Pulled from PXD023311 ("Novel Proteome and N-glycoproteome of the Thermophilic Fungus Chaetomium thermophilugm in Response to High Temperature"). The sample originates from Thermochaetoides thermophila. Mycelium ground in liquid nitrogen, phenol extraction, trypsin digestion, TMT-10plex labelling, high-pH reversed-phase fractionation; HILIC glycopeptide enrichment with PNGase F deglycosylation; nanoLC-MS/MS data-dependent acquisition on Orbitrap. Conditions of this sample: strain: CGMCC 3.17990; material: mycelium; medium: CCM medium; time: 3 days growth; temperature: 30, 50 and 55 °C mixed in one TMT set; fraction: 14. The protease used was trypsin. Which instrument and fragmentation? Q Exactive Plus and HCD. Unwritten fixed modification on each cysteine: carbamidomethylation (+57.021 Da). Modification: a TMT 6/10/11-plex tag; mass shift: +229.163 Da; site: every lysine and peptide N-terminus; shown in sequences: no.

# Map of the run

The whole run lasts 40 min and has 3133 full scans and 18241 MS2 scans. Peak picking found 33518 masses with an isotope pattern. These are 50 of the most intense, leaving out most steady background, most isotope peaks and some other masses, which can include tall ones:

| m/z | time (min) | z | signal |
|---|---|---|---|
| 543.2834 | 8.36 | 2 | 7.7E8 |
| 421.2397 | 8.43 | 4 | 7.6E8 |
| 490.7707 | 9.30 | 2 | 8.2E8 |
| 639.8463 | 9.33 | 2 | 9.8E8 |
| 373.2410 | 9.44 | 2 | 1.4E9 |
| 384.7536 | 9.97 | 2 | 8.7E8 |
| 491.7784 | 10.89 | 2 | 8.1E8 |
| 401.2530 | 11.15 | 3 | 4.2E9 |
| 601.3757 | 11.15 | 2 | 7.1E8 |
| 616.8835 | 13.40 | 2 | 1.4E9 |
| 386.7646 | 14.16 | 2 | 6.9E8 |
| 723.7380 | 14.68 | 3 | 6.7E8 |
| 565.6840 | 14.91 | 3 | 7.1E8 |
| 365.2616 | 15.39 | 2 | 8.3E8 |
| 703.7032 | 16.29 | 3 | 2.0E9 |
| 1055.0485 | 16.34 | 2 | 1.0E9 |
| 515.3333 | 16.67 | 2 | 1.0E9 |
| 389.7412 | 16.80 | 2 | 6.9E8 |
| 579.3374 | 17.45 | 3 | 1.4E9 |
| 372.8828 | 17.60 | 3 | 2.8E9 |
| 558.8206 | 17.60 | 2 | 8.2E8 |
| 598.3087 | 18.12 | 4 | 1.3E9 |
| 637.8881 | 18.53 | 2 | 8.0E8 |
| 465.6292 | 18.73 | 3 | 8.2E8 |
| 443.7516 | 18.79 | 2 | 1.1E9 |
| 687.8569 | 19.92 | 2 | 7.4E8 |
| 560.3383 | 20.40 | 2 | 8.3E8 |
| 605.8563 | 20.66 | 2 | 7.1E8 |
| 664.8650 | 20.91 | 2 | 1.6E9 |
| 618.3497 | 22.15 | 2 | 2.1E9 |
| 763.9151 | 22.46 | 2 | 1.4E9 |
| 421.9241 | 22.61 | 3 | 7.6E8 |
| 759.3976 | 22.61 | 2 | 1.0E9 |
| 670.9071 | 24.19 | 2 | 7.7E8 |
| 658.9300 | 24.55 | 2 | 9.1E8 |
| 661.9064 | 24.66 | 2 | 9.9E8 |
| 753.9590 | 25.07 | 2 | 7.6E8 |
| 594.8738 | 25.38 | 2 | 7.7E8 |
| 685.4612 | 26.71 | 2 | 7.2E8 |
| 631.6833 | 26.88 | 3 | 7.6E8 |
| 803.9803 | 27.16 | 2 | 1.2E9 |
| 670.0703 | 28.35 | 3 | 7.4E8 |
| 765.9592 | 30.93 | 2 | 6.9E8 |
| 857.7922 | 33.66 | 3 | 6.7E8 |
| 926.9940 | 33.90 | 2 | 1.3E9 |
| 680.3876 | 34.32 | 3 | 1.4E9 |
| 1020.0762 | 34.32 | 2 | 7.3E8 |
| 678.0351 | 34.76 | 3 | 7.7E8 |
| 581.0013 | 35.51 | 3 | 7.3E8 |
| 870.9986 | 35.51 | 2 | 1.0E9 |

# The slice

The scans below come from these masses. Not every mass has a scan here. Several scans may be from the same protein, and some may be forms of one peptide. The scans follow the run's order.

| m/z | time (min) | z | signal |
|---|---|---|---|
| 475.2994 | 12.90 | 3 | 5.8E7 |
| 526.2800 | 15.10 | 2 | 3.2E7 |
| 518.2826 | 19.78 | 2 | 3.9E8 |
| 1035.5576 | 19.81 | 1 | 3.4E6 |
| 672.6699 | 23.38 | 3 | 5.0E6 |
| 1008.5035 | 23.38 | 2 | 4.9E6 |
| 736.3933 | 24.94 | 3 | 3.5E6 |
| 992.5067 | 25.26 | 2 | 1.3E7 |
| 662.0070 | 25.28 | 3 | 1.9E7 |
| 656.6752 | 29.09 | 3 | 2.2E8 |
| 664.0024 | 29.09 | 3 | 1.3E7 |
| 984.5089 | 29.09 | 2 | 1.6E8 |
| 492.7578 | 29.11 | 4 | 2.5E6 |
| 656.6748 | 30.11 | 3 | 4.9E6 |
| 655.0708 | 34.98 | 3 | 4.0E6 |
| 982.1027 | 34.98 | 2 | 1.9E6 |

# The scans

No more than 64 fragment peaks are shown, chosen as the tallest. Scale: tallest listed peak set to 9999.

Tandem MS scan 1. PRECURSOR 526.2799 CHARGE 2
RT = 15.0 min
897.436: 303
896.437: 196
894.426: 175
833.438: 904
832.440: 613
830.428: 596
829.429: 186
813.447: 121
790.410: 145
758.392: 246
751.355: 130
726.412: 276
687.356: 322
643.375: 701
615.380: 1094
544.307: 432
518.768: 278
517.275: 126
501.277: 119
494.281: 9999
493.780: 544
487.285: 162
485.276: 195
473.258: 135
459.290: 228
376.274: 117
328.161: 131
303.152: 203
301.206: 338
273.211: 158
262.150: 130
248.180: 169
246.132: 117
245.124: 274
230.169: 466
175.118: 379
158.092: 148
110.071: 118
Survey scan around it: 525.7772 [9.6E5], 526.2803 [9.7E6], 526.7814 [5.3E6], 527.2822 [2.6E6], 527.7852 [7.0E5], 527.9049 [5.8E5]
Best match: AWGVM(+15.99)SR
Conf.: 99%
Explained peaks: y1-NH3+ (158.092), y1+ (175.118), whole tag (230.169), y2-NH3+ (245.124), y2+ (262.150), a1+ (273.211), b1+ (301.206), a2+ (459.290), b2+ (487.285), p-CH4SO++ (494.281), y5-CH4SO+ (501.277), p-H2O++ (517.275), b3+ (544.307), a4+ (615.380), b4+ (643.375), y6-CH4SO+ (687.356), b5-CH4SO+ (726.412), y6+ (751.355), b5+ (790.410), b6-CH4SO+ (813.447)

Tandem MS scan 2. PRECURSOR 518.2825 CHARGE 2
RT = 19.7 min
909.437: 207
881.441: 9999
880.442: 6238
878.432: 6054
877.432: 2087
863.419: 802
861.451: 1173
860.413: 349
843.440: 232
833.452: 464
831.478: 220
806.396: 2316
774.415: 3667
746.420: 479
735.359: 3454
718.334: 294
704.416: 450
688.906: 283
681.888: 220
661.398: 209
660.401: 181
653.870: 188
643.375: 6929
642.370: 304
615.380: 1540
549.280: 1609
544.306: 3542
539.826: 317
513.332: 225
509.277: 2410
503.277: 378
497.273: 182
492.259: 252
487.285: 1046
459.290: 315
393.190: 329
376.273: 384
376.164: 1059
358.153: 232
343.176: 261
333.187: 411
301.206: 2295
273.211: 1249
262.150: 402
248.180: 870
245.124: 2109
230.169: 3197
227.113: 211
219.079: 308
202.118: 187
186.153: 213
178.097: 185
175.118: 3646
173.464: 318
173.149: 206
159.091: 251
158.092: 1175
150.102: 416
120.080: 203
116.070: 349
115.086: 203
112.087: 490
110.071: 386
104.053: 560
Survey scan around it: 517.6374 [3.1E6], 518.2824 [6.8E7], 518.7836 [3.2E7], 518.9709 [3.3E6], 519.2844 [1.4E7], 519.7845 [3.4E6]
Compared with scan 1, the neutral mass is about 15.99 Da lighter. Shared peaks include scan 1's b1+, b2+, b3+, b4+, y1+ and y2+. Moved by the same mass: that scan's b5+ to 774.415, y6+ to 735.359.
Best match: AWGVMSR
Conf.: 99%
Explained peaks: Imm-M (104.053), Imm-R-NH3 (112.087), y1-NH3+ (158.092), Imm-W (159.091), y1+ (175.118), int MS (219.079), whole tag (230.169), y2-NH3+ (245.124), y2+ (262.150), a1+ (273.211), b1+ (301.206), int WGV (343.176), y3-NH3+ (376.164), y3+ (393.190), a2+ (459.290), b2+ (487.285), y4+ (492.259), p-H2O++ (509.277), b3+ (544.306), y5+ (549.280), a4+ (615.380), b4+ (643.375), y6-NH3+ (718.334), y6+ (735.359), a5+ (746.420), b5+ (774.415), a6+ (833.452), b6-H2O+ (843.440), b6+ (861.451)

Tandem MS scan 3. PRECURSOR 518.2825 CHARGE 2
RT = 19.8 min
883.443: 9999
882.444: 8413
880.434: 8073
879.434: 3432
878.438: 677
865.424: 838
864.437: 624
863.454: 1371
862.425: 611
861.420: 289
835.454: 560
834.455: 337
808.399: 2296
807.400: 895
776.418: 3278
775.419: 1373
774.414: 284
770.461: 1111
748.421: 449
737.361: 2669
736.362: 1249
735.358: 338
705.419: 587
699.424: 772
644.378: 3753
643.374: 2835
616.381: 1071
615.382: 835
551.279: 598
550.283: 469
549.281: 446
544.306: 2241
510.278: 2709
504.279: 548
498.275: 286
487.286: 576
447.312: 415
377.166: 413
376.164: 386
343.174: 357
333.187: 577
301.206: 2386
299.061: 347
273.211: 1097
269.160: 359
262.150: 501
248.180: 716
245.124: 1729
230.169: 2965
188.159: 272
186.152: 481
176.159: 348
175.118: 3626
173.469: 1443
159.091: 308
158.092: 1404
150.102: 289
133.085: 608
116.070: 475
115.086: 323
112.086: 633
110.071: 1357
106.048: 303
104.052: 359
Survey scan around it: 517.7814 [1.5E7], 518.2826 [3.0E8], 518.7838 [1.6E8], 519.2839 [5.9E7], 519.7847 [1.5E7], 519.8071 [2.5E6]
Same precursor as scan 2 and at about the same time. The peaks in common include scan 2's b2+, b3+, b4+, b5+, y1+, y2+, y5+ and y6+.
Best match: AWGVMSR
Conf.: 99%
Explained peaks: Imm-M (104.052), Imm-R-NH3 (112.086), y1-NH3+ (158.092), Imm-W (159.091), y1+ (175.118), whole tag (230.169), y2-NH3+ (245.124), y2+ (262.150), a1+ (273.211), b1+ (301.206), int WGV (343.174), y3-NH3+ (376.164), b2+ (487.286), b3+ (544.306), y5+ (549.281), a4+ (615.382), b4+ (643.374), y6+ (735.358), b5+ (774.414)

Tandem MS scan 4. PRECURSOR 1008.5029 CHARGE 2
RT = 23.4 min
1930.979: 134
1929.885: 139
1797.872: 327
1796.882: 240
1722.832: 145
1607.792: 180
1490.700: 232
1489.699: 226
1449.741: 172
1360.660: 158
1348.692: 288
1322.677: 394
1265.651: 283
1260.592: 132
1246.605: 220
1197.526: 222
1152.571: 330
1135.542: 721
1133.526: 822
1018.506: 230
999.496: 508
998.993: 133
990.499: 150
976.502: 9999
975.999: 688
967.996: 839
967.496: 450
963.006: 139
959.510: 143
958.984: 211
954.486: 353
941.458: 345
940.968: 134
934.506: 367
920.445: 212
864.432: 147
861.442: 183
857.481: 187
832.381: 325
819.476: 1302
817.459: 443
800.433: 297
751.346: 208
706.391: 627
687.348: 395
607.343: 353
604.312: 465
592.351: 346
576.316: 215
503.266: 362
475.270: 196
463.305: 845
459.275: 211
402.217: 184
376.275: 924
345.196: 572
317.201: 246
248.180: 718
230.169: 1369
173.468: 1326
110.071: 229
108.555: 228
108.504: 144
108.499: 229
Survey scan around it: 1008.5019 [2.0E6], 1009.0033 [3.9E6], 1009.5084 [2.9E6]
Best match: DGTTM(+15.99)LW(+31.99)DLNESK
Conf.: 90%
Explained peaks: whole tag (230.169), a1+ (317.201), b1+ (345.196), y1+ (376.275), b2+ (402.217), y2+ (463.305), a3+ (475.270), b3+ (503.266), a4+ (576.316), y3+ (592.351), b4+ (604.312), b5-CH4SO+ (687.348), y4+ (706.391), b5+ (751.346), b6-CH4SO+ (800.433), y5+ (819.476), b6+ (864.432), y6+ (934.506), p-CH4SO++ (976.502), p-H2O++ (999.496), b7-CH4SO+ (1018.506), b8-CH4SO+ (1133.526), y7-NH3+ (1135.542), y7+ (1152.571), b8+ (1197.526), b9-CH4SO+ (1246.605), y8+ (1265.651), y9-CH4SO+ (1348.692), b10-CH4SO+ (1360.660), y10-CH4SO+ (1449.741), b11-CH4SO+ (1489.699), b11-CH4SO+ 13C (1490.700)

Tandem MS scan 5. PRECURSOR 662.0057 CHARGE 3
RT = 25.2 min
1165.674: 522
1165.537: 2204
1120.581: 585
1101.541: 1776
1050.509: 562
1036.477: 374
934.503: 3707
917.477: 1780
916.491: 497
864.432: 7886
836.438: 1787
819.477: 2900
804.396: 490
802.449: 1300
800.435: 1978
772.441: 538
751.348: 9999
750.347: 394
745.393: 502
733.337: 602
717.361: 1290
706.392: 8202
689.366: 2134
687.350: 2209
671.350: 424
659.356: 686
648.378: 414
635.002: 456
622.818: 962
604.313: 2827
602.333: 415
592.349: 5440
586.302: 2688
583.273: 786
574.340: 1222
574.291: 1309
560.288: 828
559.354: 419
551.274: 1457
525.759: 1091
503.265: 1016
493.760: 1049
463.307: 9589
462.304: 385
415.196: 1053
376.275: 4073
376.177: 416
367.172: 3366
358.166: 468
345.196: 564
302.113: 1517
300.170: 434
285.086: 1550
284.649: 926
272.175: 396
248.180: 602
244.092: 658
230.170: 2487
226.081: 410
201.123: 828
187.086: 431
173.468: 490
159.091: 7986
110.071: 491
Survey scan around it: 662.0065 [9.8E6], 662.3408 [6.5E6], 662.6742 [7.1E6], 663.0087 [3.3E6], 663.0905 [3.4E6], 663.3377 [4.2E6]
Against scan 4, this peptide measures about 32.00 Da lighter. The peaks in common include that scan's b5+, b6+, y1+, y2+, y3+, y4+, y5+ and y6+. Moved by the same mass: scan 4's b8+ to 1165.537, y7+ to 1120.581.
Best match: DGTTM(+15.99)LWDLNESK
Conf.: 99%
Explained peaks: Imm-W (159.091), int NE-H2O (226.081), whole tag (230.170), int NE (244.092), int LW-CO (272.175), int LW (300.170), int WD (302.113), b1+ (345.196), y1+ (376.275), int LWD (415.196), y2+ (463.307), b3+ (503.265), y3-H2O+ (574.340), b4-H2O+ (586.302), y3+ (592.349), b4+ (604.313), b5-CH4SO+ (687.350), y4-NH3+ (689.366), y4+ (706.392), b5-H2O+ (733.337), b5+ (751.348), b6-CH4SO+ (800.435), y5-NH3+ (802.449), y5+ (819.477), a6+ (836.438), b6+ (864.432), y6-H2O+ (916.491), y6-NH3+ (917.477), y6+ (934.503), b7+ (1050.509), b8-CH4SO+ (1101.541), y7+ (1120.581), b8+ (1165.537)

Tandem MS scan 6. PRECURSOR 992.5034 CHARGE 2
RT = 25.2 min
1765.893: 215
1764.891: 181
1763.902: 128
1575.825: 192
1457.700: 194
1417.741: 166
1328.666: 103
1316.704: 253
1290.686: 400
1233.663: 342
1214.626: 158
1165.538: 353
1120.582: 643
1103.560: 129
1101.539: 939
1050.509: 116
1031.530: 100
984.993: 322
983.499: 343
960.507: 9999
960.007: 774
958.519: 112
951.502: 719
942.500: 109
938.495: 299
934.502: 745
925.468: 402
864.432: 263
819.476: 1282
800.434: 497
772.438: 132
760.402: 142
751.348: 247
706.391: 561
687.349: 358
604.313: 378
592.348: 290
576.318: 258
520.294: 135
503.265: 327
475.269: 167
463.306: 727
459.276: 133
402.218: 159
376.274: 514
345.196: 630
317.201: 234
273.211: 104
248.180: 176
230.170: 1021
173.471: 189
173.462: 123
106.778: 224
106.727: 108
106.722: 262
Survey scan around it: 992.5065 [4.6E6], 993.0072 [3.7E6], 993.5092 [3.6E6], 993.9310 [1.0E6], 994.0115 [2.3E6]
Same neutral mass as scan 5, in a different charge state and at about the same time. The peaks in common include that scan's b8+, y1+, y2+, y3+, y4+, y5+, y6+ and y7+.
Best match: DGTTM(+15.99)LWDLNESK
Conf.: 99%
Explained peaks: whole tag (230.170), a1+ (317.201), b1+ (345.196), y1+ (376.274), b2+ (402.218), y2+ (463.306), a3+ (475.269), b3+ (503.265), a4+ (576.318), y3+ (592.348), b4+ (604.313), b5-CH4SO+ (687.349), y4+ (706.391), b5+ (751.348), b6-CH4SO+ (800.434), y5+ (819.476), b6+ (864.432), y6+ (934.502), p-CH4SO++ (960.507), p-H2O++ (983.499), b7+ (1050.509), b8-CH4SO+ (1101.539), y7-NH3+ (1103.560), y7+ (1120.582), b8+ (1165.538), b9-CH4SO+ (1214.626), y8+ (1233.663), y9-CH4SO+ (1316.704), b10-CH4SO+ (1328.666), y10-CH4SO+ (1417.741), b11-CH4SO+ (1457.700), y12-CH4SO+ (1575.825)

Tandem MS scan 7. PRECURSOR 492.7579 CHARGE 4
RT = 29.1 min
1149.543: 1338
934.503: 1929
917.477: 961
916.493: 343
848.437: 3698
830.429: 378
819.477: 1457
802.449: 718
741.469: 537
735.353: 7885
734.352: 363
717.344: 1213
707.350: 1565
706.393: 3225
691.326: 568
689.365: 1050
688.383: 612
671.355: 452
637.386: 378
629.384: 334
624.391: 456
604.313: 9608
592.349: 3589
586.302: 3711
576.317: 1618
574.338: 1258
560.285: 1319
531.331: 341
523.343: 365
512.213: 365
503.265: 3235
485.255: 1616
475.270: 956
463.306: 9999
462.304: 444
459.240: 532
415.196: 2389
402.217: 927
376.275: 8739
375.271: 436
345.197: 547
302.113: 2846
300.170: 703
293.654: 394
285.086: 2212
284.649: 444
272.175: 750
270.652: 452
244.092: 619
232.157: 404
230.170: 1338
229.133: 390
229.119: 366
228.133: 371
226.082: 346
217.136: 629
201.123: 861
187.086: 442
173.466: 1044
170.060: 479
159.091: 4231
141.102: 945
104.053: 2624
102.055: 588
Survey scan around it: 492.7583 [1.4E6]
Against scan 6, this peptide measures about 15.99 Da lighter. Shared peaks include that scan's b3+, b4+, y1+, y2+, y3+, y4+, y5+ and y6+. Shifted by that mass: that scan's b5+ to 735.353, b6+ to 848.437, b8+ to 1149.543.
Best match: DGTTMLWDLNESK
Conf.: 99%
Explained peaks: Imm-E (102.055), Imm-M (104.053), Imm-W (159.091), int DL-CO (201.123), int NE-H2O (226.082), int LN (228.133), int DL (229.119), whole tag (230.170), y2++ (232.157), int NE (244.092), int LW-CO (272.175), int LW (300.170), int WD (302.113), b1+ (345.197), y1+ (376.275), b2+ (402.217), int LWD (415.196), y6-NH3++ (459.240), y2+ (463.306), a3+ (475.270), b3-H2O+ (485.255), b3+ (503.265), y3-H2O+ (574.338), a4+ (576.317), b4-H2O+ (586.302), y3+ (592.349), b4+ (604.313), y4-H2O+ (688.383), y4-NH3+ (689.365), y4+ (706.393), b5-H2O+ (717.344), b5+ (735.353), y5-NH3+ (802.449), y5+ (819.477), b6-H2O+ (830.429), b6+ (848.437), y6-H2O+ (916.493), y6-NH3+ (917.477), y6+ (934.503), b8+ (1149.543)

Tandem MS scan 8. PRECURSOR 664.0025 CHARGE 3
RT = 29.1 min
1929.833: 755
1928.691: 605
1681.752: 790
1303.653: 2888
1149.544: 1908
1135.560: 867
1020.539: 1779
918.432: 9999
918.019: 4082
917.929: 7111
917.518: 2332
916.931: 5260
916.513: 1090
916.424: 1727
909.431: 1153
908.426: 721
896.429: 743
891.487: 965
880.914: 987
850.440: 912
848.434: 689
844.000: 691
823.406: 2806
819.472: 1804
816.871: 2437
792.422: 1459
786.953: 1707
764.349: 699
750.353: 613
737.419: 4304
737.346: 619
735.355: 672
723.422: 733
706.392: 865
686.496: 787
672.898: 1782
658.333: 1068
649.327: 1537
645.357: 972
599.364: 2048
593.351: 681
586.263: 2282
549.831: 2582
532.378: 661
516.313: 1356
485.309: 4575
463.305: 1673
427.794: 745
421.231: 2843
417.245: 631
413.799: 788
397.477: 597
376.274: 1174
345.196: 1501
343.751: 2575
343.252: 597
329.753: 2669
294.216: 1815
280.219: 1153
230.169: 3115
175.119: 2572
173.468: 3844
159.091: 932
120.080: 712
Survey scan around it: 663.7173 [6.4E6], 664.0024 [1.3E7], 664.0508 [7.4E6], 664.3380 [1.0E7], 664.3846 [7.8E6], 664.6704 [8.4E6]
Best match: DGTTMLWDLNESK plus a sodium ion in place of a proton (+21.982 Da), site not determined
Conf.: 40%
Alternative assignments: other - 60%
Explained peaks: Imm-W (159.091), whole tag (230.169), b1+ (345.196), y1+ (376.274), y2+ (463.305), y4+ (706.392), b5+ (735.355), y5+ (819.472), y12++ (823.406), b6+ (848.434)

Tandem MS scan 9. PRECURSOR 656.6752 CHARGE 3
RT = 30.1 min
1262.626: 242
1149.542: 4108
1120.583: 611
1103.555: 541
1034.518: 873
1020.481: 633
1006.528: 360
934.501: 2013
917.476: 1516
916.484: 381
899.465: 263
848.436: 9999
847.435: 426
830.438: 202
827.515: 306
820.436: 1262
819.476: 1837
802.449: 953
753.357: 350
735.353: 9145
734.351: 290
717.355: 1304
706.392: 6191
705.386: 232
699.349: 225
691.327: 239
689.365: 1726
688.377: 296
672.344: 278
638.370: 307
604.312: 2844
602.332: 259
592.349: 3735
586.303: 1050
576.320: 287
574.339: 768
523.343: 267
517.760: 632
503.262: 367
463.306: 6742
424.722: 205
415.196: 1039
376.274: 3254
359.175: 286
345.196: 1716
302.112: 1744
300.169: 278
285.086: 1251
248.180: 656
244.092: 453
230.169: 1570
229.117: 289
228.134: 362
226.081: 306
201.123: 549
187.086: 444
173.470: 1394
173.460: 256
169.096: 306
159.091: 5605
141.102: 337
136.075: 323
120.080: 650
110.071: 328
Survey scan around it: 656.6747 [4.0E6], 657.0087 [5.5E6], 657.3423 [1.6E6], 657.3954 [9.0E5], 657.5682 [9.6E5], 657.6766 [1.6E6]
Same neutral mass as scan 7, in a different charge state. Recurring here: scan 7's b6+, b8+, y1+, y2+, y3+, y4+, y5+ and y6+.
Best match: DGTTMLWDLNESK
Conf.: 99%
Explained peaks: Imm-W (159.091), int DL-CO (201.123), int NE-H2O (226.081), int LN (228.134), int DL (229.117), whole tag (230.169), int NE (244.092), int LW (300.169), int WD (302.112), b1+ (345.196), y1+ (376.274), int LWD (415.196), y2+ (463.306), b3+ (503.262), y3-H2O+ (574.339), a4+ (576.320), b4-H2O+ (586.303), y3+ (592.349), b4+ (604.312), y4-H2O+ (688.377), y4-NH3+ (689.365), y4+ (706.392), b5+ (735.353), y5-NH3+ (802.449), y5+ (819.476), a6+ (820.436), b6+ (848.436), y6-H2O+ (916.484), y6-NH3+ (917.476), y6+ (934.501), b7+ (1034.518), y7-NH3+ (1103.555), y7+ (1120.583), b8+ (1149.542), b9+ (1262.626)

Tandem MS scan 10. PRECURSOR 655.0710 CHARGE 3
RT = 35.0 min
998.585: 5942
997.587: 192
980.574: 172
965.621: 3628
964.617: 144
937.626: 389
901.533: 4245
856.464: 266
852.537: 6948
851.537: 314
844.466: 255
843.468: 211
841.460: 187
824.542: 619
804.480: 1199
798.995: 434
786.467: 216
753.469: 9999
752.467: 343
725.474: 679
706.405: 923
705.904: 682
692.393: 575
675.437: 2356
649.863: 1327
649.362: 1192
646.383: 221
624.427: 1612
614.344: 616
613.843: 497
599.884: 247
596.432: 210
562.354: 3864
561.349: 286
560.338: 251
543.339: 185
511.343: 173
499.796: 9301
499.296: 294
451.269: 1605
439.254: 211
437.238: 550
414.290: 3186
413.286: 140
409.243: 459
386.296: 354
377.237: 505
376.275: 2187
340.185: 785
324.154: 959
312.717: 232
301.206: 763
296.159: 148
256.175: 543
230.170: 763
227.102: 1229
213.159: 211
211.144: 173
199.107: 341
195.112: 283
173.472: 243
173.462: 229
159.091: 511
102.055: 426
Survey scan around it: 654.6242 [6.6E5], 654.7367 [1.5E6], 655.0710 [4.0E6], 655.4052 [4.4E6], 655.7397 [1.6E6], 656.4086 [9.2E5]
Best match: ALPLEVLPPEIWK
Conf.: 99%
Explained peaks: Imm-E (102.055), Imm-W (159.091), int PP (195.112), int PE-CO (199.107), int LP (211.144), int VL (213.159), int PE (227.102), whole tag (230.170), b1+ (301.206), int PPE (324.154), int PLE (340.185), y1+ (376.275), a2+ (386.296), b2+ (414.290), int LPPE (437.238), int PLEV (439.254), y5++ (451.269), y6++ (499.796), b3+ (511.343), y2+ (562.354), a4+ (596.432), b4+ (624.427), y3+ (675.437), a5+ (725.474), b5+ (753.469), y4-H2O+ (786.467), y4+ (804.480), a6+ (824.542), b6+ (852.537), y5+ (901.533), a7+ (937.626), b7+ (965.621), y6-H2O+ (980.574), y6+ (998.585)

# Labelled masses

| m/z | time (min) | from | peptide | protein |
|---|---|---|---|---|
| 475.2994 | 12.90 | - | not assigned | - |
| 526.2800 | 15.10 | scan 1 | AWGVM(+15.99)SR | Putative guanine nucleotide-binding protein (G0S9U0) |
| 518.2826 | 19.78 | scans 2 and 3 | AWGVMSR | Putative guanine nucleotide-binding protein (G0S9U0) |
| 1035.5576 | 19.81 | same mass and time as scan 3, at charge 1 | AWGVMSR | Putative guanine nucleotide-binding protein (G0S9U0) |
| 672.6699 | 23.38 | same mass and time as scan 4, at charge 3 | DGTTM(+15.99)LW(+31.99)DLNESK | Putative guanine nucleotide-binding protein (G0S9U0) |
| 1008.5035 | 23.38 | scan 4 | DGTTM(+15.99)LW(+31.99)DLNESK | Putative guanine nucleotide-binding protein (G0S9U0) |
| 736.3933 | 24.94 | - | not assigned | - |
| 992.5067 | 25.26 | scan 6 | DGTTM(+15.99)LWDLNESK | Putative guanine nucleotide-binding protein (G0S9U0) |
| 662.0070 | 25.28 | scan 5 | DGTTM(+15.99)LWDLNESK | Putative guanine nucleotide-binding protein (G0S9U0) |
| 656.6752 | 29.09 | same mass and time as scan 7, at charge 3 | DGTTMLWDLNESK | Putative guanine nucleotide-binding protein (G0S9U0) |
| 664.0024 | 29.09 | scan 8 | DGTTMLWDLNESK and a sodium ion in place of a proton (+21.982 Da), position not fixed by the fragments (only a guess) | Putative guanine nucleotide-binding protein (G0S9U0), if the peptide is right |
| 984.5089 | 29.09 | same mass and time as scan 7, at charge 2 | DGTTMLWDLNESK | Putative guanine nucleotide-binding protein (G0S9U0) |
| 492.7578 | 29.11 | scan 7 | DGTTMLWDLNESK | Putative guanine nucleotide-binding protein (G0S9U0) |
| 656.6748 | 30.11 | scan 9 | DGTTMLWDLNESK | Putative guanine nucleotide-binding protein (G0S9U0) |
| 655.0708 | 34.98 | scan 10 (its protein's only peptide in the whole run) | ALPLEVLPPEIWK | Oxidoreductase-like protein (G0S4Y2) (rests on one peptide) |
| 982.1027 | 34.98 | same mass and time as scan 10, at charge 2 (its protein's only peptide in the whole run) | ALPLEVLPPEIWK | Oxidoreductase-like protein (G0S4Y2) (rests on one peptide) |

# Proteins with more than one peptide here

- Scans 1, 2, 3, 4, 5, 6, 7 and 9: 2 peptides of Putative guanine nucleotide-binding protein (CTHT_0047160, G0S9U0, Chaetomium thermophilum). These scans cover residues 213-225 and 309-315 of its 316 residues. Scan 8 may belong here too.